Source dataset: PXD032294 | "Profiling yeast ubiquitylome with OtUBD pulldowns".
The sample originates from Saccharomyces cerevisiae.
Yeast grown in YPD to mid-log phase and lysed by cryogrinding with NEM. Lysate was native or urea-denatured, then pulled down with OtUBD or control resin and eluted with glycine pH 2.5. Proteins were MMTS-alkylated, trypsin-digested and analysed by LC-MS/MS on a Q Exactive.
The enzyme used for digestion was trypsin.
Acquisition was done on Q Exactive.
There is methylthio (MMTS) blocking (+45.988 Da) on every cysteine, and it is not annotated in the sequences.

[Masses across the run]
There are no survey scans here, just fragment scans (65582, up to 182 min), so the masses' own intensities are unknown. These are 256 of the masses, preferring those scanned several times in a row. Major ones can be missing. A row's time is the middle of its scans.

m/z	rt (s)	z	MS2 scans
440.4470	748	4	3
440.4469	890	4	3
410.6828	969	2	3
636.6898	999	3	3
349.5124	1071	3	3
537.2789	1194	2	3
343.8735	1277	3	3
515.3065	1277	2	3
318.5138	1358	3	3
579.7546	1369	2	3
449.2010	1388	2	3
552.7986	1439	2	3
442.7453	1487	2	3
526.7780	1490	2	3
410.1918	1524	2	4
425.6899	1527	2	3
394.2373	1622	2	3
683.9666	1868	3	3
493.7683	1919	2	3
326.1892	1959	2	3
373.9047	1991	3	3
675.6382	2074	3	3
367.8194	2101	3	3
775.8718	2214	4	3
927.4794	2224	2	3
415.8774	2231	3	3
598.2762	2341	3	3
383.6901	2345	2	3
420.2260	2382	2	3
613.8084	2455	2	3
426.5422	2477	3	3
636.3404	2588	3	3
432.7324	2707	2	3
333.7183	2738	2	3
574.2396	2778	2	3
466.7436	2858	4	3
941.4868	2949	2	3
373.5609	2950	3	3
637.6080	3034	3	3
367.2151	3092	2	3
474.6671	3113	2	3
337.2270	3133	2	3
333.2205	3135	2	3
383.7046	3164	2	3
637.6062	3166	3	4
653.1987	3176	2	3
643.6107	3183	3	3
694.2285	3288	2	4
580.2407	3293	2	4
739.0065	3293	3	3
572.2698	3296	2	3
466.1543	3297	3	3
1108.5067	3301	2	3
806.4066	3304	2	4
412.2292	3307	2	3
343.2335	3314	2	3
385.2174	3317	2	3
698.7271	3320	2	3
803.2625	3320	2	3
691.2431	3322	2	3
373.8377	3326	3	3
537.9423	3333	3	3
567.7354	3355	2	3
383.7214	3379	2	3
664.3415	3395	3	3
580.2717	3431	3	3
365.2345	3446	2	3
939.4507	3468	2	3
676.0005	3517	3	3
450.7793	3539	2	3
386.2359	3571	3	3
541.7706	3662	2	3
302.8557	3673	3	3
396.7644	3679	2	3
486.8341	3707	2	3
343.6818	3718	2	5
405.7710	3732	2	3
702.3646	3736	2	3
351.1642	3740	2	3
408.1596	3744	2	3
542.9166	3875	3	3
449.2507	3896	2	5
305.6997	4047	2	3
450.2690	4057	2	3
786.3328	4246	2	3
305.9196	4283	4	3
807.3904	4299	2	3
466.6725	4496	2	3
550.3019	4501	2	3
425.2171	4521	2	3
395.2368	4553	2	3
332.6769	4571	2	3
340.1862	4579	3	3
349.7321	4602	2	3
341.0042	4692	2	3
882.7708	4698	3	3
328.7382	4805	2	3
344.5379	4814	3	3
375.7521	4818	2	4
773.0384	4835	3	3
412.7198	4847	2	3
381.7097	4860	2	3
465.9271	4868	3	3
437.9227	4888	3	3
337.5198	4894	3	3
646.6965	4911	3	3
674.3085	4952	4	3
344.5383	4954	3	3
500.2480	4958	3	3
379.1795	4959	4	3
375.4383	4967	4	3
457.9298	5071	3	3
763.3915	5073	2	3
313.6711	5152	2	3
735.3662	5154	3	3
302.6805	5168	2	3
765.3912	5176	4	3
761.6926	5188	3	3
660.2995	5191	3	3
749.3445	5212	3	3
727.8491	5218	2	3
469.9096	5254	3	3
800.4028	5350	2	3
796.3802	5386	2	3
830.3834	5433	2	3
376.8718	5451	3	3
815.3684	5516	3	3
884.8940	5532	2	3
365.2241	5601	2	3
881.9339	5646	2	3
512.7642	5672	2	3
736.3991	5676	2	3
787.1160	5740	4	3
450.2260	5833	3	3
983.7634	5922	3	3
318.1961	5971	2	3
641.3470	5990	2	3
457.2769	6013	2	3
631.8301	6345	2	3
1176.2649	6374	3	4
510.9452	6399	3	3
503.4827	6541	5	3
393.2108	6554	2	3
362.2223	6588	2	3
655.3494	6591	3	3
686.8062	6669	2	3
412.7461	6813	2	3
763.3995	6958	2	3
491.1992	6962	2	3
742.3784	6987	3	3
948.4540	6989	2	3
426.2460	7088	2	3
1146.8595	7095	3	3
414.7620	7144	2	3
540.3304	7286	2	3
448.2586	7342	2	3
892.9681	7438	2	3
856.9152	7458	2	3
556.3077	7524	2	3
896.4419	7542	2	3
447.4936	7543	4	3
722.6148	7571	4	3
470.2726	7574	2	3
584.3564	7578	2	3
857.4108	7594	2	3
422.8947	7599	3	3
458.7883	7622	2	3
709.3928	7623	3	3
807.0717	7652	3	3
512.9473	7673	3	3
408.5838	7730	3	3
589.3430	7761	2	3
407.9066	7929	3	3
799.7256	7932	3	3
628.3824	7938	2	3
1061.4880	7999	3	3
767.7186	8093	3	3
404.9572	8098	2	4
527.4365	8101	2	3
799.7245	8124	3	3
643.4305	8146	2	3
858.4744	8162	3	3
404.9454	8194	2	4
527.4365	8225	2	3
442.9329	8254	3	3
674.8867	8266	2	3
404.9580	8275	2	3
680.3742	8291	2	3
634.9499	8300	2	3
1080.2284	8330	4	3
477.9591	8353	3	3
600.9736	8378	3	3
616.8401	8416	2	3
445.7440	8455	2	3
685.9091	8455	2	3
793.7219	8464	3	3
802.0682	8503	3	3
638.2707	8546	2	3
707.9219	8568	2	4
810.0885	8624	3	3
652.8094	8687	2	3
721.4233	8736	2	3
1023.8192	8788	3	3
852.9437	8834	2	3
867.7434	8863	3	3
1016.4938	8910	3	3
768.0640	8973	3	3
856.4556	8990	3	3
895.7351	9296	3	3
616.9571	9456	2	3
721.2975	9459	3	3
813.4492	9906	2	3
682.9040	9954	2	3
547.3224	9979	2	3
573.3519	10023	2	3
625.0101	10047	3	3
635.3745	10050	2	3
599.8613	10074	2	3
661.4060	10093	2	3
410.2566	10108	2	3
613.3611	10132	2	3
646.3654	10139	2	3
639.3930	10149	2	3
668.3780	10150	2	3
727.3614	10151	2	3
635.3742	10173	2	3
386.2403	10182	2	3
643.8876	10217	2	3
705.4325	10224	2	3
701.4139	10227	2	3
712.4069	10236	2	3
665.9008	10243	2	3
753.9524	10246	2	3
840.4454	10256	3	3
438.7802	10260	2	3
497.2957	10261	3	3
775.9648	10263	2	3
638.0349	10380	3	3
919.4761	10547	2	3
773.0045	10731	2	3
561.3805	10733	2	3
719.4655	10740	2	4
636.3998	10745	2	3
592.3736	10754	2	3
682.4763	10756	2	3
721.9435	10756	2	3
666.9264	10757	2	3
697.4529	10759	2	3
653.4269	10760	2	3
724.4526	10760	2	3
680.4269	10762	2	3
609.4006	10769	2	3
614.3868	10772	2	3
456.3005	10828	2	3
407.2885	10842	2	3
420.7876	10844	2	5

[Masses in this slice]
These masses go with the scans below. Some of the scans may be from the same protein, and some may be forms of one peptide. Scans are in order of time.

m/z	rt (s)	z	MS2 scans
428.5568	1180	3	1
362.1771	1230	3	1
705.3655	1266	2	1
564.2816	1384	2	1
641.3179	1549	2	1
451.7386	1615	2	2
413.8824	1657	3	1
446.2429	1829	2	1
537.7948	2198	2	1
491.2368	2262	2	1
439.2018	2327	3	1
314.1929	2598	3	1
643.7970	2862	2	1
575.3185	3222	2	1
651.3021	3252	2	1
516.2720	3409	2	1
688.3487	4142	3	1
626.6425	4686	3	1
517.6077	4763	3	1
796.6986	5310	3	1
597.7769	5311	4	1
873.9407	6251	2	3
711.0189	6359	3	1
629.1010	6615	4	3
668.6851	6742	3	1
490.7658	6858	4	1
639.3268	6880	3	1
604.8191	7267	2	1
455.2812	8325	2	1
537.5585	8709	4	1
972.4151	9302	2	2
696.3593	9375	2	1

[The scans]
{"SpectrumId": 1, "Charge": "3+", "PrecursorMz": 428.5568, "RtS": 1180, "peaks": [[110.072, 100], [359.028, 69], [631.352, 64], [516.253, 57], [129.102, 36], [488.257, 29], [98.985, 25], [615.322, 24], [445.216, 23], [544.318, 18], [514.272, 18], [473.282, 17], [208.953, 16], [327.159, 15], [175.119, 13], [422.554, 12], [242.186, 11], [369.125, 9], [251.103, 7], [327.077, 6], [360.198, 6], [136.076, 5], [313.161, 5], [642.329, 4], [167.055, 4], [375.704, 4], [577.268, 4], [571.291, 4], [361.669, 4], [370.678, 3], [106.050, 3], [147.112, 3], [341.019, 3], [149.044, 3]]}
What each peak is: 175.119 (y1 +R); 360.198 (y3 +NA); 473.282 (y4 +L); 544.318 (y5 +A); 631.352 (y6 +S); 445.216 (b4); 516.253 (b5 +A); 327.159 (b6²⁺ +H); 370.678 (b7²⁺ +S); 375.704 (y7-H2O²⁺); 361.669 (b7-H2O²⁺); 488.257 (a5); 422.554 (precursor-H2O³⁺); 642.329 (precursor²⁺); 110.072 (imm H)
Putative peptide: RSNSAHSALNAR
Reliability: 0.99
Source protein: Eisosome protein SEG1 (SEG1, Q04279)

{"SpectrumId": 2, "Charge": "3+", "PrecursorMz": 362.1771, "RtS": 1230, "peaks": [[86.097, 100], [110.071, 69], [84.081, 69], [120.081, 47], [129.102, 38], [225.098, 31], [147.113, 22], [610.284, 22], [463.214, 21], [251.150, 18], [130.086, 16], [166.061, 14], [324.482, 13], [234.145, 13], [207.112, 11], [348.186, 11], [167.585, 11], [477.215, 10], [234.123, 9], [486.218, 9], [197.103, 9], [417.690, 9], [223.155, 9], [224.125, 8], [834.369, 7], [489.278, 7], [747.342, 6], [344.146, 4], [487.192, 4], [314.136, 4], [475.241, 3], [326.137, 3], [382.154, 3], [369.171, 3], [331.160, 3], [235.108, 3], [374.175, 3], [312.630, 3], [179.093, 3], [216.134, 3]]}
What each peak is: 147.113 (y1 +K); 234.145 (y2 +S); 348.186 (y3 +N); 463.214 (y4 +D); 610.284 (y5 +F); 747.342 (y6 +H); 374.175 (y6²⁺); 834.369 (y7 +S); 417.690 (y7²⁺); 486.218 (y8²⁺ +H); 324.482 (y8³⁺); 251.150 (b2 +LH); 475.241 (b4 +SH); 369.171 (b6²⁺ +FD); 129.102 (y1-H2O); 130.086 (y1-NH3); 216.134 (y2-H2O); 331.160 (y3-NH3); 477.215 (y8-H2O²⁺); 223.155 (a2); 197.103 (int. HS-CO); 225.098 (int. HS); 487.192 (int. SHFD); 84.081 (imm K-NH3); 86.097 (imm L/I); 110.071 (imm H); 120.081 (imm F)
Putative peptide: LHSHFDNSK
Reliability: 0.99
Source protein: Nucleoporin NUP133 (NUP133, P36161)

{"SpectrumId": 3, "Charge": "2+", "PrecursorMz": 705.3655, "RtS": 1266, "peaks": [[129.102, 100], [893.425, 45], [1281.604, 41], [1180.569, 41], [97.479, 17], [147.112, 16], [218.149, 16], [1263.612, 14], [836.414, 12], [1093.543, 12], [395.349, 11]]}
What each peak is: 147.112 (y1 +K); 218.149 (y2 +A); 836.414 (y8); 893.425 (y9 +G); 1093.543 (y11 +SL); 1180.569 (y12 +S); 1281.604 (y13 +T); 1263.612 (b13); 129.102 (y1-H2O)
Putative peptide: KTSSLGNTSSTQAK
Reliability: 0.99
Source protein: Eisosome protein SEG1 (SEG1, Q04279)

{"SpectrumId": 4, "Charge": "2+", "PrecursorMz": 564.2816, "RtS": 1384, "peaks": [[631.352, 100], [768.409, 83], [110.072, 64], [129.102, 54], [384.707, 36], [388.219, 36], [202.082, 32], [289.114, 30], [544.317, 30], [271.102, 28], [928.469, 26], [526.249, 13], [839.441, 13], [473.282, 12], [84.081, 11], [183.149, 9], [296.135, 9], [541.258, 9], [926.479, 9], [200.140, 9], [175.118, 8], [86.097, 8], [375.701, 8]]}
Against scan 1, the neutral mass is about 156.10 Da lighter. Shared peaks include that scan's y1, y4, y5 and y6. Shifted by that mass: scan 1's b4 to 289.114 (b3 here).
What each peak is: 175.118 (y1 +R); 473.282 (y4 +LNA); 544.317 (y5 +A); 631.352 (y6 +S); 768.409 (y7 +H); 384.707 (y7²⁺); 839.441 (y8 +A); 926.479 (y9 +S); 202.082 (b2 +SN); 289.114 (b3 +S); 375.701 (y7-H2O²⁺); 271.102 (b3-H2O); 296.135 (int. SAH); 86.097 (imm L/I); 110.072 (imm H)
Putative peptide: SNSAHSALNAR
Reliability: 0.99
Source protein: Eisosome protein SEG1 (SEG1, Q04279)

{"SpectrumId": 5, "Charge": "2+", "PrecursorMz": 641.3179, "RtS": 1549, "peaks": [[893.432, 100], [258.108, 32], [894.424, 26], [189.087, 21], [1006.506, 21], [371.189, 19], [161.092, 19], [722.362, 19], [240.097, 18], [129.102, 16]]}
What each peak is: 722.362 (y7); 893.432 (y9 +GN); 1006.506 (y10 +L); 189.087 (b2 +TS); 129.102 (y1-H2O); 258.108 (b3-H2O); 371.189 (b4-H2O); 161.092 (a2)
Putative peptide: TSSLGNTSSTQAK
Reliability: 0.90
Source protein: Eisosome protein SEG1 (SEG1, Q04279)

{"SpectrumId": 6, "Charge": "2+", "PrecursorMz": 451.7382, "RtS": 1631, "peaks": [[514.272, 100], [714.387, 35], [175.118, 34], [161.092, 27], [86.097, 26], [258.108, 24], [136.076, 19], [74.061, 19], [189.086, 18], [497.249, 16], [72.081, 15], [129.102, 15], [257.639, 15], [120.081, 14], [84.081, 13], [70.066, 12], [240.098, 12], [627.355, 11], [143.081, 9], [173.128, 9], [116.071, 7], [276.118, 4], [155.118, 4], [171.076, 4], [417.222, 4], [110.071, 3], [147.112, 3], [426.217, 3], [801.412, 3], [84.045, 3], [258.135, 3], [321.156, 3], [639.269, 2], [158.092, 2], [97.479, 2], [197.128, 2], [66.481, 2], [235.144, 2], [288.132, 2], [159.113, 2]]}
What each peak is: 175.118 (y1 +R); 417.222 (y3 +NQ); 514.272 (y4 +P); 257.639 (y4²⁺); 627.355 (y5 +L); 714.387 (y6 +S); 801.412 (y7 +S); 189.086 (b2 +TS); 276.118 (b3 +S); 158.092 (y1-NH3); 497.249 (y4-NH3); 171.076 (b2-H2O); 258.108 (b3-H2O); 74.061 (a1); 161.092 (a2); 70.066 (imm P); 84.045 (imm Q-NH3); 86.097 (imm L/I)
Putative peptide: TSSLPNQR
Reliability: 0.99
Source protein: Eisosome protein SEG1 (SEG1, Q04279)

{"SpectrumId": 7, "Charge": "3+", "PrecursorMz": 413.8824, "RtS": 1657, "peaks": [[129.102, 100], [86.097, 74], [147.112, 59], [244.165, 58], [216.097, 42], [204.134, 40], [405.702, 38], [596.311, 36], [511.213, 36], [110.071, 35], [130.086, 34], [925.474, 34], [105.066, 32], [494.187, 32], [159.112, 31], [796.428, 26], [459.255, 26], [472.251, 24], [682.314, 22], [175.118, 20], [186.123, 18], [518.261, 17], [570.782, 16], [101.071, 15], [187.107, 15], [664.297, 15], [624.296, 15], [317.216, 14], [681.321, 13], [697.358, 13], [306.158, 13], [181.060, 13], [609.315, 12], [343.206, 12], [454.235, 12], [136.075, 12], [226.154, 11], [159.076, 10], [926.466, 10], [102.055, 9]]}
What each peak is: 147.112 (y1 +K); 244.165 (y2 +P); 459.255 (y4 +SQ); 596.311 (y5 +H); 796.428 (y7 +SL); 925.474 (y8 +E); 570.782 (y10²⁺ +SQ); 187.107 (b2 +VS); 129.102 (y1-H2O); 130.086 (y1-NH3); 226.154 (y2-H2O); 454.235 (y8-H2O²⁺); 518.261 (y9-H2O²⁺); 159.112 (a2); 216.097 (int. SQ); 86.097 (imm L/I); 101.071 (imm Q); 102.055 (imm E); 110.071 (imm H)
Putative peptide: VSQESLHSQPK
Reliability: 0.99
Source protein: Eisosome protein SEG1 (SEG1, Q04279)

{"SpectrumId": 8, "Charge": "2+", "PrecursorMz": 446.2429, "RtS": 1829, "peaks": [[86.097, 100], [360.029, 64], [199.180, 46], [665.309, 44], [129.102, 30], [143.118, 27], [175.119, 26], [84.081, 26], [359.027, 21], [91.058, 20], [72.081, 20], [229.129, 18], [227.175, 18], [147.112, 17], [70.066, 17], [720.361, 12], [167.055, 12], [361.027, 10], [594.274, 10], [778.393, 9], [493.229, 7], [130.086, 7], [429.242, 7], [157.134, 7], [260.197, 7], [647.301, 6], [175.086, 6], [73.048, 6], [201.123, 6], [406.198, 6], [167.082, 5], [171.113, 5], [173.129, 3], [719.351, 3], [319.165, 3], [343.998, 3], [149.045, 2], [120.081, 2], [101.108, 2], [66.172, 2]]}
What each peak is: 147.112 (y1 +K); 319.165 (y3 +GD); 406.198 (y4 +S); 493.229 (y5 +S); 594.274 (y6 +T); 665.309 (y7 +A); 778.393 (y8 +L); 227.175 (b2 +LL); 129.102 (y1-H2O); 130.086 (y1-NH3); 647.301 (y7-H2O); 199.180 (a2); 84.081 (imm K-NH3); 86.097 (imm L/I); 101.108 (imm K)
Putative peptide: LLATSSGDK
Reliability: 0.99
Source protein: U3 small nucleolar RNA-associated protein 13 (UTP13, Q05946)

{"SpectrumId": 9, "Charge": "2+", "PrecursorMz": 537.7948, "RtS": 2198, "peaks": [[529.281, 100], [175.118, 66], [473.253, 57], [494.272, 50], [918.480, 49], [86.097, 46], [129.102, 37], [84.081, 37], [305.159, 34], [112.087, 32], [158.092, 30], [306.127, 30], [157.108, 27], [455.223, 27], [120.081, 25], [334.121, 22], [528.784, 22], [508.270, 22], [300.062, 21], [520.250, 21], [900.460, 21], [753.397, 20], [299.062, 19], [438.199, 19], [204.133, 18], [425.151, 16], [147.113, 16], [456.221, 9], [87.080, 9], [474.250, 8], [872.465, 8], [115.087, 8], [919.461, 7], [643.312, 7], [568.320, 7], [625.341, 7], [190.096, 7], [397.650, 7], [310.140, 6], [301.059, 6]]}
What each peak is: 175.118 (y1 +R); 918.480 (y8); 568.320 (b5); 625.341 (b6 +G); 753.397 (b7 +Q); 900.460 (b8 +F); 157.108 (y1-H2O); 158.092 (y1-NH3); 305.159 (y2-NH3); 528.784 (precursor-H2O²⁺); 529.281 (precursor-NH3²⁺); 112.087 (imm R-NH3); 120.081 (imm F)
Putative peptide: RPQSVGQFR
Reliability: 0.99
Source protein: Eisosome protein SEG1 (SEG1, Q04279)

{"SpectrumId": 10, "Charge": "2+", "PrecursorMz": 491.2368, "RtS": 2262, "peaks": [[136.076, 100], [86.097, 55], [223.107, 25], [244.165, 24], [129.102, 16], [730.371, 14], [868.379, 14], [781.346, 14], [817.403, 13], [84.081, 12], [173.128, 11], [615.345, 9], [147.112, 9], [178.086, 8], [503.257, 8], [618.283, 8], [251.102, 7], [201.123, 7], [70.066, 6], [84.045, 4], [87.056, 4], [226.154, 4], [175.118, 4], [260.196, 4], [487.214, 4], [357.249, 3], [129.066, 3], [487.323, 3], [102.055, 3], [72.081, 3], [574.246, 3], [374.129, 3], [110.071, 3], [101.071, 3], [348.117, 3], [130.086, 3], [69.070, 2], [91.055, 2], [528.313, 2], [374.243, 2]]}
What each peak is: 175.118 (y1 +R); 503.257 (y4 +EAQ); 618.283 (y5 +D); 781.346 (y6 +Y); 868.379 (y7 +S); 201.123 (b2 +IS); 173.128 (a2); 84.045 (imm E-H2O); 86.097 (imm L/I); 101.071 (imm Q); 102.055 (imm E); 136.076 (imm Y)
Putative peptide: ISYDEAQR
Reliability: 0.90
Source protein: Eisosome protein SEG1 (SEG1, Q04279)
Probably co-isolated: YSDSGNLPK, 2+, precursor 490.74. Ions: 147.112 (y1); 244.165 (y2); 251.102 (b2); 357.249 (y3); 528.313 (y5); 615.345 (y6); 730.371 (y7); 817.403 (y8)

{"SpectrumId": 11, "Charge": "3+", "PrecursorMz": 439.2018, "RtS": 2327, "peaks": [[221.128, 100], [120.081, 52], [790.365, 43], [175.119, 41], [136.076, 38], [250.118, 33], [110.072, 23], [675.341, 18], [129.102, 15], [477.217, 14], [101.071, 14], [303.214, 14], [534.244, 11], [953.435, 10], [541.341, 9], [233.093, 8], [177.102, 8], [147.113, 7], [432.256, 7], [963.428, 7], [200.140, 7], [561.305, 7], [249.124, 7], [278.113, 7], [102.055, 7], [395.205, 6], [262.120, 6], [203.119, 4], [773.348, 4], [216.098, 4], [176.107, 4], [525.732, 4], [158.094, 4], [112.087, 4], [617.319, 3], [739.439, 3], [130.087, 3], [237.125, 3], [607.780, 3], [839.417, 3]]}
What each peak is: 175.119 (y1 +R); 303.214 (y2 +K); 432.256 (y3 +E); 561.305 (y4 +E); 675.341 (y5 +N); 790.365 (y6 +D); 953.435 (y7 +Y); 477.217 (y7²⁺); 534.244 (y8²⁺ +N); 607.780 (y9²⁺ +F); 249.124 (b2 +TF); 158.094 (y1-NH3); 773.348 (y6-NH3); 525.732 (y8-NH3²⁺); 221.128 (a2); 250.118 (int. NY-CO); 262.120 (int. FN); 278.113 (int. NY); 102.055 (imm E); 112.087 (imm R-NH3); 120.081 (imm F); 136.076 (imm Y)
Putative peptide: TFNYDNEEKR
Reliability: 0.99
Source protein: Eisosome protein SEG1 (SEG1, Q04279)

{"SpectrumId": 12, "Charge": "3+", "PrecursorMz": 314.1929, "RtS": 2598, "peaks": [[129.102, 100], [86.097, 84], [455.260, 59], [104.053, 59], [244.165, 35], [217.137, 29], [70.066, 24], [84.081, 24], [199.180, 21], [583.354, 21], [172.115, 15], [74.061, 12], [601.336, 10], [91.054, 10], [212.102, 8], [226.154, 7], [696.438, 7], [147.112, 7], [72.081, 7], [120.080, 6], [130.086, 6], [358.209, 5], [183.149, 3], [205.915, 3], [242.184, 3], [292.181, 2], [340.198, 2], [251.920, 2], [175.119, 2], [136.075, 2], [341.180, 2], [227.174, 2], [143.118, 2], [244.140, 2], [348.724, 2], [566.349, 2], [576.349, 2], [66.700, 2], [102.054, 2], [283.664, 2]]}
What each peak is: 147.112 (y1 +K); 74.061 (y1²⁺); 244.165 (y2 +P); 455.260 (y4 +PN); 696.438 (y6 +LK); 348.724 (y6²⁺); 358.209 (b3 +MLL); 583.354 (b5 +KP); 292.181 (b5²⁺); 129.102 (y1-H2O); 130.086 (y1-NH3); 226.154 (y2-H2O); 341.180 (y3-NH3); 283.664 (y5-NH3²⁺); 340.198 (b6-H2O²⁺); 217.137 (a2); 199.180 (int. LL-CO); 212.102 (int. PN); 227.174 (int. LL); 242.184 (int. LK); 70.066 (imm P); 84.081 (imm K-NH3); 86.097 (imm L/I); 104.053 (imm M)
Putative peptide: MLLKPNPK
Reliability: 0.99
Source protein: Acyl-CoA desaturase 1 (OLE1, P21147)

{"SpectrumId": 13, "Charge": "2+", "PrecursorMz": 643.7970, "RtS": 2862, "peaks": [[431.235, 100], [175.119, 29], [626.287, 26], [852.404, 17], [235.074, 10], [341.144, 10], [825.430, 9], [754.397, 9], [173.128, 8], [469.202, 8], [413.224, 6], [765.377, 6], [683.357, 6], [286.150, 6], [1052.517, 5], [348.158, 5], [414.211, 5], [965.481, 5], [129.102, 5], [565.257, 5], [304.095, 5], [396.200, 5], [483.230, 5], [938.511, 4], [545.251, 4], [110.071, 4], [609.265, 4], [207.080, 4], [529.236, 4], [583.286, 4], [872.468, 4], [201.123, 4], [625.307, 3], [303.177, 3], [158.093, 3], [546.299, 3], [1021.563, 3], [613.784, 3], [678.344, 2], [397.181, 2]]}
What each peak is: 175.119 (y1 +R); 565.257 (y5); 678.344 (y6 +I); 765.377 (y7 +S); 852.404 (y8 +S); 965.481 (y9 +I); 1052.517 (y10 +S); 235.074 (b2 +M(+15.99)S); 158.093 (y1-NH3); 304.095 (b3-H2O); 207.080 (a2)
Putative peptide: M(+15.99)SSISSISSESR
Reliability: 0.99
Source protein: Eisosome protein SEG1 (SEG1, Q04279)

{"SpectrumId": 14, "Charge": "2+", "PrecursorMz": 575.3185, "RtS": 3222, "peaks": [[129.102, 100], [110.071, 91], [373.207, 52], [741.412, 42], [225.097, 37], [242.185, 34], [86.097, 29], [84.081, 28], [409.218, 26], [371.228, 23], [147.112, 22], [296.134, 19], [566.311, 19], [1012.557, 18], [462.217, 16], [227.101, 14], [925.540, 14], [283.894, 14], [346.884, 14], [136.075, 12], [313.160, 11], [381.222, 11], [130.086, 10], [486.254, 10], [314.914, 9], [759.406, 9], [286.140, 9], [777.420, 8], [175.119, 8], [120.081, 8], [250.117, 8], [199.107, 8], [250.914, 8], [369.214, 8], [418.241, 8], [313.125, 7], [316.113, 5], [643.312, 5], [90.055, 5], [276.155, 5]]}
What each peak is: 147.112 (y1 +K); 276.155 (y2 +E); 373.207 (y3 +P); 741.412 (y7); 925.540 (y9 +AI); 1012.557 (y10 +S); 225.097 (b2 +HS); 296.134 (b3 +A); 409.218 (b4 +I); 777.420 (b8); 129.102 (y1-H2O); 130.086 (y1-NH3); 759.406 (b8-H2O); 381.222 (a4); 566.311 (precursor-H2O²⁺); 199.107 (int. TP); 227.101 (int. PE); 369.214 (int. SAIP); 84.081 (imm K-NH3); 86.097 (imm L/I); 110.071 (imm H)
Putative peptide: HSAIPLGTPEK
Reliability: 0.99
Source protein: Eisosome protein SEG1 (SEG1, Q04279)

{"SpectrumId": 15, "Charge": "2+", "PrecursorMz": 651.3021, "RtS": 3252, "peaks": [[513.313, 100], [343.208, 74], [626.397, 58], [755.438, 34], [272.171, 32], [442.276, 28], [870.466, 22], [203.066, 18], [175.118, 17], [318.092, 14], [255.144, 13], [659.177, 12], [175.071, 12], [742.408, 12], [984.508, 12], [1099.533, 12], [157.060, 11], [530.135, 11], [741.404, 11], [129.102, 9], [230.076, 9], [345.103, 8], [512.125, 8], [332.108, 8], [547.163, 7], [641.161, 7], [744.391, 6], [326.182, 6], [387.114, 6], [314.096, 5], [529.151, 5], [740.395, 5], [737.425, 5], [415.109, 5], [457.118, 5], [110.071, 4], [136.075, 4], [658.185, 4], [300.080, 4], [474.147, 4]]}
What each peak is: 175.118 (y1 +R); 272.171 (y2 +P); 343.208 (y3 +A); 442.276 (y4 +V); 513.313 (y5 +A); 626.397 (y6 +I); 755.438 (y7 +E); 870.466 (y8 +D); 984.508 (y9 +N); 1099.533 (y10 +D); 203.066 (b2 +SD); 318.092 (b3 +D); 547.163 (b5 +ND); 255.144 (y2-NH3); 326.182 (y3-NH3); 737.425 (y7-H2O); 300.080 (b3-H2O); 415.109 (b4-NH3); 529.151 (b5-H2O); 530.135 (b5-NH3); 659.177 (b6-NH3); 175.071 (a2); 230.076 (int. DN); 345.103 (int. DDN); 474.147 (int. DNDE)
Putative peptide: SDDNDEIAVAPR
Reliability: 0.99
Source protein: Nucleoporin NUP133 (NUP133, P36161)

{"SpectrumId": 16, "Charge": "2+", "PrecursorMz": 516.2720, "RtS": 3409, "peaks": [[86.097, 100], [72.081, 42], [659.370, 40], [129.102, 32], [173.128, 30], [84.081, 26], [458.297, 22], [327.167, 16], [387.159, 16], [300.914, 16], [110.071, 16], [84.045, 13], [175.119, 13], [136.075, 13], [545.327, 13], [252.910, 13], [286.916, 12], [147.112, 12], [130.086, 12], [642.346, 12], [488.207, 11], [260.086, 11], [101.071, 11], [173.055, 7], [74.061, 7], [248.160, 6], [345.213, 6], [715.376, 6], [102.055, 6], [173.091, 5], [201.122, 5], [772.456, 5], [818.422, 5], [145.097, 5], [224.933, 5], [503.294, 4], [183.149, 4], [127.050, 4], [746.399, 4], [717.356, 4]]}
What each peak is: 147.112 (y1 +K); 248.160 (y2 +T); 458.297 (y4 +PL); 545.327 (y5 +S); 659.370 (y6 +N); 772.456 (y7 +L); 173.055 (b2 +GD); 260.086 (b3 +S); 129.102 (y1-H2O); 130.086 (y1-NH3); 642.346 (y6-NH3); 173.128 (int. SL-CO); 201.122 (int. SL); 74.061 (imm T); 84.081 (imm K-NH3); 86.097 (imm L/I)
Putative peptide: GDSLNSPLTK
Reliability: 0.99
Source protein: Eisosome protein SEG1 (SEG1, Q04279)

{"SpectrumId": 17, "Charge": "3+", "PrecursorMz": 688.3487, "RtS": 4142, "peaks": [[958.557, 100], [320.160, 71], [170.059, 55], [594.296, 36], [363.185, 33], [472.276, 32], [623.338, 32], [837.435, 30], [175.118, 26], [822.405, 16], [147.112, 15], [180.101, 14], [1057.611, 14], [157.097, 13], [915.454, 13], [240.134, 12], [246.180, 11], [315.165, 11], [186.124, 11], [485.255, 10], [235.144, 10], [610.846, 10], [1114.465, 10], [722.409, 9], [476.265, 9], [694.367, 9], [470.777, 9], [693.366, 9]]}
What each peak is: 147.112 (y1 +K); 363.185 (y3 +SE); 476.265 (y4 +I); 623.338 (y5 +F); 722.409 (y6 +V); 837.435 (y7 +D); 186.124 (b2 +GK); 315.165 (b3 +E); 485.255 (b9²⁺)
Putative peptide: GKEKPLNSDQEDVFISEK
Reliability: 0.99
Source protein: Eisosome protein SEG1 (SEG1, Q04279)

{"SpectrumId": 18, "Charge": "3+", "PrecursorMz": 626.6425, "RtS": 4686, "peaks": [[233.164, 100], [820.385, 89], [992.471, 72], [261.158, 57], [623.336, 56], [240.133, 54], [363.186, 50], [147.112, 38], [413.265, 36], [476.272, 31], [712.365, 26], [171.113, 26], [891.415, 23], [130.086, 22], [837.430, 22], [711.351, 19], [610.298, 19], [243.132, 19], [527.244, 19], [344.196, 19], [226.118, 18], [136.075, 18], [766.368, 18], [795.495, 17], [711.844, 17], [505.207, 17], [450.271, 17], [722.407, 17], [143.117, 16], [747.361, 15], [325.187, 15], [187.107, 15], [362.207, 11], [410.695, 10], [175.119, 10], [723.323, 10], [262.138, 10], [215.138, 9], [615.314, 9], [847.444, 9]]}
Against scan 17, this peptide measures about 185.12 Da lighter. Recurring here: scan 17's y1, y3, y4, y5, y6 and y7.
What each peak is: 147.112 (y1 +K); 363.186 (y3 +SE); 476.272 (y4 +I); 623.336 (y5 +F); 722.407 (y6 +V); 837.430 (y7 +D); 130.086 (y1-NH3); 240.133 (b2-H2O); 450.271 (b4-H2O); 766.368 (b7-H2O); 325.187 (int. PLN); 527.244 (int. PLNSD)
Putative peptide: EKPLNSDQEDVFISEK
Reliability: 0.90
Source protein: Eisosome protein SEG1 (SEG1, Q04279)

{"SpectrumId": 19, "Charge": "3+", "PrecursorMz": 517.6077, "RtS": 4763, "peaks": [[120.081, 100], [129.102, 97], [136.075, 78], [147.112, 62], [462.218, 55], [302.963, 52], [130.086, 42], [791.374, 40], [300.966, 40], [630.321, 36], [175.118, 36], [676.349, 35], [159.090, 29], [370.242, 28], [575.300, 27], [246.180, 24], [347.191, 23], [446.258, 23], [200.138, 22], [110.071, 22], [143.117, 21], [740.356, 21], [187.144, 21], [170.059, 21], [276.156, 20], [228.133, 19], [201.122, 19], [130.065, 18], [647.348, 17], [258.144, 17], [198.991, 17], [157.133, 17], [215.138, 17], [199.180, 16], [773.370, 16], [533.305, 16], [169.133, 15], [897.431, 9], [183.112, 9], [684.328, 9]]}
What each peak is: 147.112 (y1 +K); 276.156 (y2 +E); 347.191 (y3 +A); 462.218 (y4 +D); 575.300 (y5 +I); 676.349 (y6 +T); 791.374 (y7 +D); 370.242 (b3 +KIQ); 533.305 (b4 +Y); 647.348 (b5 +N); 129.102 (y1-H2O); 130.086 (y1-NH3); 258.144 (y2-H2O); 773.370 (y7-H2O); 630.321 (b5-NH3); 187.144 (int. TI-CO); 200.138 (int. NL-CO); 215.138 (int. TI); 228.133 (int. NL); 136.075 (imm Y)
Putative peptide: KIQYNLDTIDAEK
Reliability: 0.99
Source protein: Nucleoporin NUP133 (NUP133, P36161)

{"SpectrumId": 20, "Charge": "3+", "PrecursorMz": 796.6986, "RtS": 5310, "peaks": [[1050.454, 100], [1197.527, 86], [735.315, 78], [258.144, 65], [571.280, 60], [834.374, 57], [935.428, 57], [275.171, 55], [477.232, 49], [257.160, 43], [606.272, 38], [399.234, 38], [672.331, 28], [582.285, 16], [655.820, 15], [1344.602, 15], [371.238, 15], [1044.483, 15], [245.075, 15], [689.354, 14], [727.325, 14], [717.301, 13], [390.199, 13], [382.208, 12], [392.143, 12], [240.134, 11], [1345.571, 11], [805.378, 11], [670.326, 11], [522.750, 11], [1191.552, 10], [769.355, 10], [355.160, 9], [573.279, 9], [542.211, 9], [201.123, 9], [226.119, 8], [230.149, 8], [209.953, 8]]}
What each peak is: 275.171 (y2 +QK); 390.199 (y3 +D); 477.232 (y4 +S); 606.272 (y5 +E); 735.315 (y6 +E); 834.374 (y7 +V); 935.428 (y8 +T); 1050.454 (y9 +D); 1197.527 (y10 +F); 1344.602 (y11 +F); 399.234 (b4); 571.280 (b6 +GD); 672.331 (b7 +T); 1044.483 (b10 +KDE); 522.750 (b10²⁺); 1191.552 (b11 +F); 727.325 (b13²⁺ +FD); 257.160 (y2-H2O); 258.144 (y2-NH3); 717.301 (y6-H2O); 382.208 (b4-NH3); 371.238 (a4); 201.123 (int. TV); 230.149 (int. TK); 245.075 (int. DE); 392.143 (int. DEF)
Putative peptide: KGNVGDTKDEFFDTVEESDQK
Reliability: 0.99
Source protein: Eisosome protein SEG1 (SEG1, Q04279)

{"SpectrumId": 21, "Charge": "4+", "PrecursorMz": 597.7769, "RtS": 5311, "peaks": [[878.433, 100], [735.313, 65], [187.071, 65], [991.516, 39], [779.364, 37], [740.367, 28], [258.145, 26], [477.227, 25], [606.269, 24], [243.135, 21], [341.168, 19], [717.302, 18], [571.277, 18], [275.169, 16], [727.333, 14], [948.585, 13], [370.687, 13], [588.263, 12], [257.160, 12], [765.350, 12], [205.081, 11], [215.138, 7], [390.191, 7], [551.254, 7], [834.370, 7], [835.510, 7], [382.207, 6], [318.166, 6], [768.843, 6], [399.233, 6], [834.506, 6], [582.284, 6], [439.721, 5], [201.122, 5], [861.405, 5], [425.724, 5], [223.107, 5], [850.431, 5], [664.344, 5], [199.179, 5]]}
The same neutral mass as scan 20, at another charge and at about the same time. Recurring here: scan 20's b6, b13²⁺, y2, y3, y4, y5, y6 and y7.
What each peak is: 275.169 (y2 +QK); 390.191 (y3 +D); 477.227 (y4 +S); 606.269 (y5 +E); 735.313 (y6 +E); 834.370 (y7 +V); 399.233 (b4); 571.277 (b6 +GD); 727.333 (b13²⁺); 257.160 (y2-H2O); 258.145 (y2-NH3); 588.263 (y5-H2O); 717.302 (y6-H2O); 382.207 (b4-NH3); 768.843 (b14-H2O²⁺)
Putative peptide: KGNVGDTKDEFFDTVEESDQK
Reliability: 0.90
Source protein: Eisosome protein SEG1 (SEG1, Q04279)

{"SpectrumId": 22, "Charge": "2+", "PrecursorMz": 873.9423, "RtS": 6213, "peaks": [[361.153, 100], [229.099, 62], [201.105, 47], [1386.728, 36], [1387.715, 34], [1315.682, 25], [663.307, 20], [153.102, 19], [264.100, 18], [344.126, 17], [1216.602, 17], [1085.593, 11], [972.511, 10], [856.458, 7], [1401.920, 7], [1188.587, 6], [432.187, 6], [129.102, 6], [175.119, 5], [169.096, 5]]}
What each peak is: 264.100 (y2 +MN); 361.153 (y3 +P); 432.187 (y4 +A); 663.307 (b6); 972.511 (b9 +PVL); 1085.593 (b10 +L); 1315.682 (b12 +TE); 1386.728 (b13 +A); 344.126 (y3-NH3); 153.102 (b2-H2O); 169.096 (int. AP); 201.105 (int. PM-CO); 229.099 (int. PM)
Putative peptide: VAPEEHPVLLTEAPMN
Reliability: 0.90
Source protein: Actin (ACT1, P60010)

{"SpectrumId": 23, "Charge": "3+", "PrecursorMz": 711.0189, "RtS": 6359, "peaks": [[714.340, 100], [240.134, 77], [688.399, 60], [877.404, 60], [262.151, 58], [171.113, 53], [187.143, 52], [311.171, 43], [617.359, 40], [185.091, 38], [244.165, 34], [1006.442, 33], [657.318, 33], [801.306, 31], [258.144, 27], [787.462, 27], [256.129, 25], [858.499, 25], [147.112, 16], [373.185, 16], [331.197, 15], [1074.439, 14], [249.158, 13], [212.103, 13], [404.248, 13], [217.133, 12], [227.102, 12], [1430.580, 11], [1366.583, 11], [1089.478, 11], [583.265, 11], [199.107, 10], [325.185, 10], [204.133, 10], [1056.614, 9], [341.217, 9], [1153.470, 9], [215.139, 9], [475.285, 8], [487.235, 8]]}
What each peak is: 147.112 (y1 +K); 204.133 (y2 +G); 404.248 (y4 +SI); 475.285 (y5 +A); 617.359 (y7 +AA); 688.399 (y8 +A); 787.462 (y9 +V); 858.499 (y10 +A); 1074.439 (b10); 185.091 (b2-H2O); 256.129 (b3-H2O); 1153.470 (b11-H2O); 240.134 (int. SIG-H2O); 258.144 (int. SIG)
Putative peptide: TTAPEMEQADPTAVAAAASIGK picked at isotope +1
Reliability: 0.90
Source protein: Eisosome protein SEG1 (SEG1, Q04279)

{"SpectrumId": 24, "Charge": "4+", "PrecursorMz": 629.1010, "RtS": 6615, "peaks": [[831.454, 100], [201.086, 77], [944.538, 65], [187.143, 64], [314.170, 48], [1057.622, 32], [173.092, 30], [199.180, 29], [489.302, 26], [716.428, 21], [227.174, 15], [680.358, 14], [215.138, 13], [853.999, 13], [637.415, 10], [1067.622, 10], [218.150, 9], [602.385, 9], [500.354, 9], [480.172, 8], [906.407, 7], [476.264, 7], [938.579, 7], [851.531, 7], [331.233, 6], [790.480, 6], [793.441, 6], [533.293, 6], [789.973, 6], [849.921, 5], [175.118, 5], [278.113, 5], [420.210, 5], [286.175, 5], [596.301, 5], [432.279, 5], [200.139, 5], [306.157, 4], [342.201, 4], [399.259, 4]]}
What each peak is: no assignments
Putative peptide: unidentified

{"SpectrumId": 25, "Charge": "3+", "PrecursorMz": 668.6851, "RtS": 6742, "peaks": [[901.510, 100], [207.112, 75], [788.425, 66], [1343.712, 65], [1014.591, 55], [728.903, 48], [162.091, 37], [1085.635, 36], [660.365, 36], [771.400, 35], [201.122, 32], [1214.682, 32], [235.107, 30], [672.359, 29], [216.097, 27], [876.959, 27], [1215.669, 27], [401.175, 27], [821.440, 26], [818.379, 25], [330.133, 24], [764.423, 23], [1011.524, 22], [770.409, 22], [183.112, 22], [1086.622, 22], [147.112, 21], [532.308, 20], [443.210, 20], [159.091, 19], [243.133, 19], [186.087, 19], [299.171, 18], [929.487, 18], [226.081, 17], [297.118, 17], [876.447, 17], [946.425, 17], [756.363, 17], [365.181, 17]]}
What each peak is: 147.112 (y1 +K); 532.308 (y4 +EQK); 660.365 (y5 +Q); 788.425 (y6 +Q); 901.510 (y7 +I); 1014.591 (y8 +L); 1085.635 (y9 +A); 1214.682 (y10 +E); 1343.712 (y11 +E); 672.359 (y11²⁺); 728.903 (y12²⁺ +I); 764.423 (y13²⁺ +A); 821.440 (y14²⁺ +N); 235.107 (b2 +FS); 770.409 (y6-H2O); 771.400 (y6-NH3); 876.959 (y15-NH3²⁺); 207.112 (a2); 186.087 (int. NA); 216.097 (int. SQ); 243.133 (int. IE); 299.171 (int. NAI); 401.175 (int. SQNA); 443.210 (int. AIEE)
Putative peptide: FSQNAIEEALIQQEQKK
Reliability: 0.99
Source protein: Acyl-CoA desaturase 1 (OLE1, P21147)

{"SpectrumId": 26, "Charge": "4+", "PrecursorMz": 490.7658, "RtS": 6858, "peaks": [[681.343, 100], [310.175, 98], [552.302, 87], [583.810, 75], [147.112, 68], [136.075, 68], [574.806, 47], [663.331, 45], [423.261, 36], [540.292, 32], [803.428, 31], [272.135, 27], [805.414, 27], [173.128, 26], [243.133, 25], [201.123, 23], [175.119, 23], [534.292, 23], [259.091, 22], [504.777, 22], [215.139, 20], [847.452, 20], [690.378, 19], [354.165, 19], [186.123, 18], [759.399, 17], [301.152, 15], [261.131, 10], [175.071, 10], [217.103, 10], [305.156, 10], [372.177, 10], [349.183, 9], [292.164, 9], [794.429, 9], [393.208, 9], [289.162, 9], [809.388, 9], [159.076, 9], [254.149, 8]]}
What each peak is: 147.112 (y1 +K); 310.175 (y2 +Y); 423.261 (y3 +L); 552.302 (y4 +E); 681.343 (y5 +E); 794.429 (y6 +L); 186.123 (b2 +GK); 301.152 (b3 +D); 504.777 (b9²⁺); 540.292 (b10²⁺ +A); 583.810 (b11²⁺ +S); 292.164 (y2-H2O); 534.292 (y4-H2O); 663.331 (y5-H2O); 574.806 (b11-H2O²⁺); 159.076 (int. SA); 173.128 (int. IS-CO); 201.123 (int. IS); 215.139 (int. EI-CO); 243.133 (int. EI); 259.091 (int. EE); 354.165 (int. LEE-H2O); 372.177 (int. LEE); 136.075 (imm Y)
Putative peptide: GKDIKHEISASLEELYK
Reliability: 0.99
Source protein: Mitochondrial protein import protein MAS5 (YDJ1, P25491)

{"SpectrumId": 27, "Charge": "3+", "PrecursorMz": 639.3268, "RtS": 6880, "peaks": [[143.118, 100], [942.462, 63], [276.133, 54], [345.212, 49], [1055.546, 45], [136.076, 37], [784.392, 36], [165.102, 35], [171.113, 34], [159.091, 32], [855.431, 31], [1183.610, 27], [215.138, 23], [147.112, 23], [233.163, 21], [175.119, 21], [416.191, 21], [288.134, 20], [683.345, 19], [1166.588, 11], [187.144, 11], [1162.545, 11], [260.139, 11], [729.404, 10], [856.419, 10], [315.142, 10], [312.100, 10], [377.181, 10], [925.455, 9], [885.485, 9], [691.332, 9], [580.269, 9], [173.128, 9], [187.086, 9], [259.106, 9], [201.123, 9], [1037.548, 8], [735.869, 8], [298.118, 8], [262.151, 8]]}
What each peak is: 147.112 (y1 +K); 345.212 (y3 +PT); 683.345 (y6 +NSH); 784.392 (y7 +T); 855.431 (y8 +A); 942.462 (y9 +S); 1055.546 (y10 +L); 1183.610 (y11 +Q); 735.869 (y13²⁺ +TW); 171.113 (b2 +GI); 1166.588 (y11-NH3); 143.118 (a2); 173.128 (int. LS-CO); 201.123 (int. LS); 260.139 (int. TW-CO); 276.133 (int. FQ); 288.134 (int. TW); 315.142 (int. WQ); 377.181 (int. FQT); 416.191 (int. QTW); 159.091 (imm W)
Putative peptide: GIFQTWQLSATNSHPTK
Reliability: 0.99
Source protein: Nucleoporin NUP133 (NUP133, P36161)

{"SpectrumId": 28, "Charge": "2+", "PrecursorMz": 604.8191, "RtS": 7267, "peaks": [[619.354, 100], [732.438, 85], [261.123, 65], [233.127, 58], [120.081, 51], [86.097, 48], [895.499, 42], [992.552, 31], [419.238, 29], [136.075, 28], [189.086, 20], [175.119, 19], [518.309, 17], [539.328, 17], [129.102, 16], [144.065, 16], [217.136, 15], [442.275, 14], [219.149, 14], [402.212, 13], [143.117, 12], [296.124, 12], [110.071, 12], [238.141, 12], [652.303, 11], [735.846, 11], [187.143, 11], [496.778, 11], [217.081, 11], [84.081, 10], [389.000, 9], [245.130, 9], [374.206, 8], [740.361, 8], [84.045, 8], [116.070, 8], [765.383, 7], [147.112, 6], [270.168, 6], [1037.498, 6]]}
What each peak is: 175.119 (y1 +R); 419.238 (y3 +PF); 518.309 (y4 +V); 619.354 (y5 +T); 732.438 (y6 +I); 895.499 (y7 +Y); 992.552 (y8 +P); 496.778 (y8²⁺); 217.081 (b2 +DT); 402.212 (y3-NH3); 296.124 (b3-H2O); 189.086 (a2); 233.127 (int. PY-CO); 261.123 (int. PY); 374.206 (int. PYI); 86.097 (imm L/I); 120.081 (imm F); 136.075 (imm Y)
Putative peptide: DTPYITVPFR
Reliability: 0.99
Source protein: Nucleoporin NUP133 (NUP133, P36161)

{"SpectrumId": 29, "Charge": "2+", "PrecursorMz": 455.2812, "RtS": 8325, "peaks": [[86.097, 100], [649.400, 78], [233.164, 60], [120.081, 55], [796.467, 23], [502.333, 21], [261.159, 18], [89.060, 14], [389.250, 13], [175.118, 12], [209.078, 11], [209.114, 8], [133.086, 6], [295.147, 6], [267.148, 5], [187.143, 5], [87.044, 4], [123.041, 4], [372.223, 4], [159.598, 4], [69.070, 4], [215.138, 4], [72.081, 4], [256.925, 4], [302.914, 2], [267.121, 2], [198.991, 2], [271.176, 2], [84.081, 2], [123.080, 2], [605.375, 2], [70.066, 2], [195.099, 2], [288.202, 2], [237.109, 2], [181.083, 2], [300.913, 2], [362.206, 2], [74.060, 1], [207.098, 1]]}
What each peak is: 175.118 (y1 +R); 288.202 (y2 +I); 389.250 (y3 +T); 502.333 (y4 +I); 649.400 (y5 +F); 796.467 (y6 +F); 261.159 (b2 +IF); 271.176 (y2-NH3); 372.223 (y3-NH3); 233.164 (a2); 187.143 (int. IT-CO); 215.138 (int. IT); 362.206 (int. FIT); 74.060 (imm T); 86.097 (imm L/I); 120.081 (imm F)
Putative peptide: IFFITIR
Reliability: 0.99
Source protein: Nucleoporin NUP133 (NUP133, P36161)

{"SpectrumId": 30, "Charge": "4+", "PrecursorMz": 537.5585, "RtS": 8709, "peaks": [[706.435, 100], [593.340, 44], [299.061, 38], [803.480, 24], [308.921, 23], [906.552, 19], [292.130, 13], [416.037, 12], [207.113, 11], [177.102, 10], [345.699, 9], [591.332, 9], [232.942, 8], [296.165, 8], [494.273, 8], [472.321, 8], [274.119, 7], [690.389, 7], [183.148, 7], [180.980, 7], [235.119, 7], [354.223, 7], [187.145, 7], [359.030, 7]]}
What each peak is: 472.321 (y4); 706.435 (y6 +PH); 906.552 (y8 +SL); 591.332 (y11²⁺ +AGF); 494.273 (b5); 593.340 (b6 +V); 690.389 (b7 +P); 345.699 (b7²⁺); 803.480 (b8 +I); 235.119 (int. PH); 292.130 (int. YAG)
Putative peptide: GVTHVVPIYAGFSLPHAILR
Reliability: 0.90
Source protein: Actin (ACT1, P60010)

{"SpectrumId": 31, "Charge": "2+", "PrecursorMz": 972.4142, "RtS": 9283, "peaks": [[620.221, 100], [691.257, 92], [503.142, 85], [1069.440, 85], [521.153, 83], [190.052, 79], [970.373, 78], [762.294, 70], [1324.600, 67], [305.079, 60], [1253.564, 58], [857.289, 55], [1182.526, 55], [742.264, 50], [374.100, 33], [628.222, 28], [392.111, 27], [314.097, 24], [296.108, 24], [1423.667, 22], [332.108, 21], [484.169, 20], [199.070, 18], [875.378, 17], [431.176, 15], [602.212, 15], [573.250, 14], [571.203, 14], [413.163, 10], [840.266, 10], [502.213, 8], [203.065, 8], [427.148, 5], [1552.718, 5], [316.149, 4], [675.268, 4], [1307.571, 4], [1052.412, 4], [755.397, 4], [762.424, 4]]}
What each peak is: 296.108 (y2 +CK); 427.148 (y3 +M); 484.169 (y4 +G); 571.203 (y5 +S); 628.222 (y6 +G); 742.264 (y7 +N); 857.289 (y8 +D); 970.373 (y9 +I); 1069.440 (y10 +V); 1182.526 (y11 +L); 1253.564 (y12 +A); 1324.600 (y13 +A); 1423.667 (y14 +V); 1552.718 (y15 +E); 190.052 (b1 +(+42.01)-M(+15.99)); 305.079 (b2 +D); 392.111 (b3 +S); 521.153 (b4 +E); 620.221 (b5 +V); 691.257 (b6 +A); 762.294 (b7 +A); 875.378 (b8 +L); 840.266 (y8-NH3); 1052.412 (y10-NH3); 1307.571 (y13-NH3); 374.100 (b3-H2O); 503.142 (b4-H2O); 602.212 (b5-H2O); 203.065 (int. DS); 314.097 (int. DSE-H2O); 316.149 (int. SEV); 332.108 (int. DSE); 431.176 (int. DSEV)
Putative peptide: (+42.01)-M(+15.99)DSEVAALVIDNGSGMCK
Reliability: 0.99
Source protein: Actin (ACT1, P60010)

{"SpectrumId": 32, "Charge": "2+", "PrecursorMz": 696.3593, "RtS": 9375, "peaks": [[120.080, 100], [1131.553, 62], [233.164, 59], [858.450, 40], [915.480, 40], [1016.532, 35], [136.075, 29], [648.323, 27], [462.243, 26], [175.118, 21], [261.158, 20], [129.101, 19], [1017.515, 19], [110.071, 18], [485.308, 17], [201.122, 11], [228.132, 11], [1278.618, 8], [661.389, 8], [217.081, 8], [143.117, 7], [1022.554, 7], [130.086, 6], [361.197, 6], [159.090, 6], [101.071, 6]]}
What each peak is: 175.118 (y1 +R); 361.197 (y2 +W); 462.243 (y3 +T); 648.323 (y4 +W); 858.450 (y6 +PL); 915.480 (y7 +G); 1016.532 (y8 +T); 1131.553 (y9 +D); 1278.618 (y10 +F); 261.158 (b2 +LF); 233.164 (a2); 217.081 (int. DT); 120.080 (imm F); 159.090 (imm W)
Putative peptide: LFDTGPLWTWR
Reliability: 0.99
Source protein: Acyl-coenzyme A diphosphatase SCS3 (SCS3, P53012)

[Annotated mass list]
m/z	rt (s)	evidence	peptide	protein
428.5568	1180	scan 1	RSNSAHSALNAR	SEG1
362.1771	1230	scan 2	LHSHFDNSK	NUP133
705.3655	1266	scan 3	KTSSLGNTSSTQAK	SEG1
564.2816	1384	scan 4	SNSAHSALNAR	SEG1
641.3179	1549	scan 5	TSSLGNTSSTQAK	SEG1
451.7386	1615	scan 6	TSSLPNQR	SEG1
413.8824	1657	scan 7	VSQESLHSQPK	SEG1
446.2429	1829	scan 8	LLATSSGDK	UTP13
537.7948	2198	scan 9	RPQSVGQFR	SEG1
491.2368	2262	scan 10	ISYDEAQR	SEG1
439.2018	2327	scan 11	TFNYDNEEKR	SEG1
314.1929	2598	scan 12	MLLKPNPK	OLE1
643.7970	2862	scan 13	M(+15.99)SSISSISSESR	SEG1
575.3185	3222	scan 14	HSAIPLGTPEK	SEG1
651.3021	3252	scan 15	SDDNDEIAVAPR	NUP133
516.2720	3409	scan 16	GDSLNSPLTK	SEG1
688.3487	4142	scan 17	GKEKPLNSDQEDVFISEK	SEG1
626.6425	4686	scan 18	EKPLNSDQEDVFISEK	SEG1
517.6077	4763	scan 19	KIQYNLDTIDAEK	NUP133
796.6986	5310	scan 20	KGNVGDTKDEFFDTVEESDQK	SEG1
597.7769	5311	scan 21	KGNVGDTKDEFFDTVEESDQK	SEG1
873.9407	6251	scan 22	VAPEEHPVLLTEAPMN	ACT1
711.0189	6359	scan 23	TTAPEMEQADPTAVAAAASIGK picked at isotope +1	SEG1
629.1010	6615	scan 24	unknown	-
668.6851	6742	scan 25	FSQNAIEEALIQQEQKK	OLE1
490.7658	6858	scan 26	GKDIKHEISASLEELYK	YDJ1
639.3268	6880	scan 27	GIFQTWQLSATNSHPTK	NUP133
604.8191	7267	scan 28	DTPYITVPFR	NUP133
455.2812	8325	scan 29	IFFITIR	NUP133
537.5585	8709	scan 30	GVTHVVPIYAGFSLPHAILR	ACT1
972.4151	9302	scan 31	(+42.01)-M(+15.99)DSEVAALVIDNGSGMCK	ACT1
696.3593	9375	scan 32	LFDTGPLWTWR	SCS3

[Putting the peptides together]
- Scans 1, 3, 4, 5, 6, 7, 9, 10, 11, 13, 14, 16, 17, 18, 20, 21 and 23: 16 peptides of Eisosome protein SEG1 (SEG1, Q04279). These scans cover residues 6-27, 61-72, 95-104, 116-123, 144-151, 214-225, 234-258, 345-362, 383-392, 496-516, 642-650 and 668-678 of its 960 residues.
- Scans 2, 15, 19, 27, 28 and 29: 6 peptides of Nucleoporin NUP133 (NUP133, P36161). These scans cover residues 51-59, 116-137, 228-234, 290-306 and 946-958 of its 1157 residues.
- Scans 12 and 25: 2 peptides of Acyl-CoA desaturase 1 (OLE1, P21147). These scans cover residues 226-233 and 376-392 of its 510 residues.
- Scans 22, 30 and 31: 3 peptides of Actin (ACT1, P60010). These scans cover residues 1-18, 96-111 and 158-177 of its 375 residues.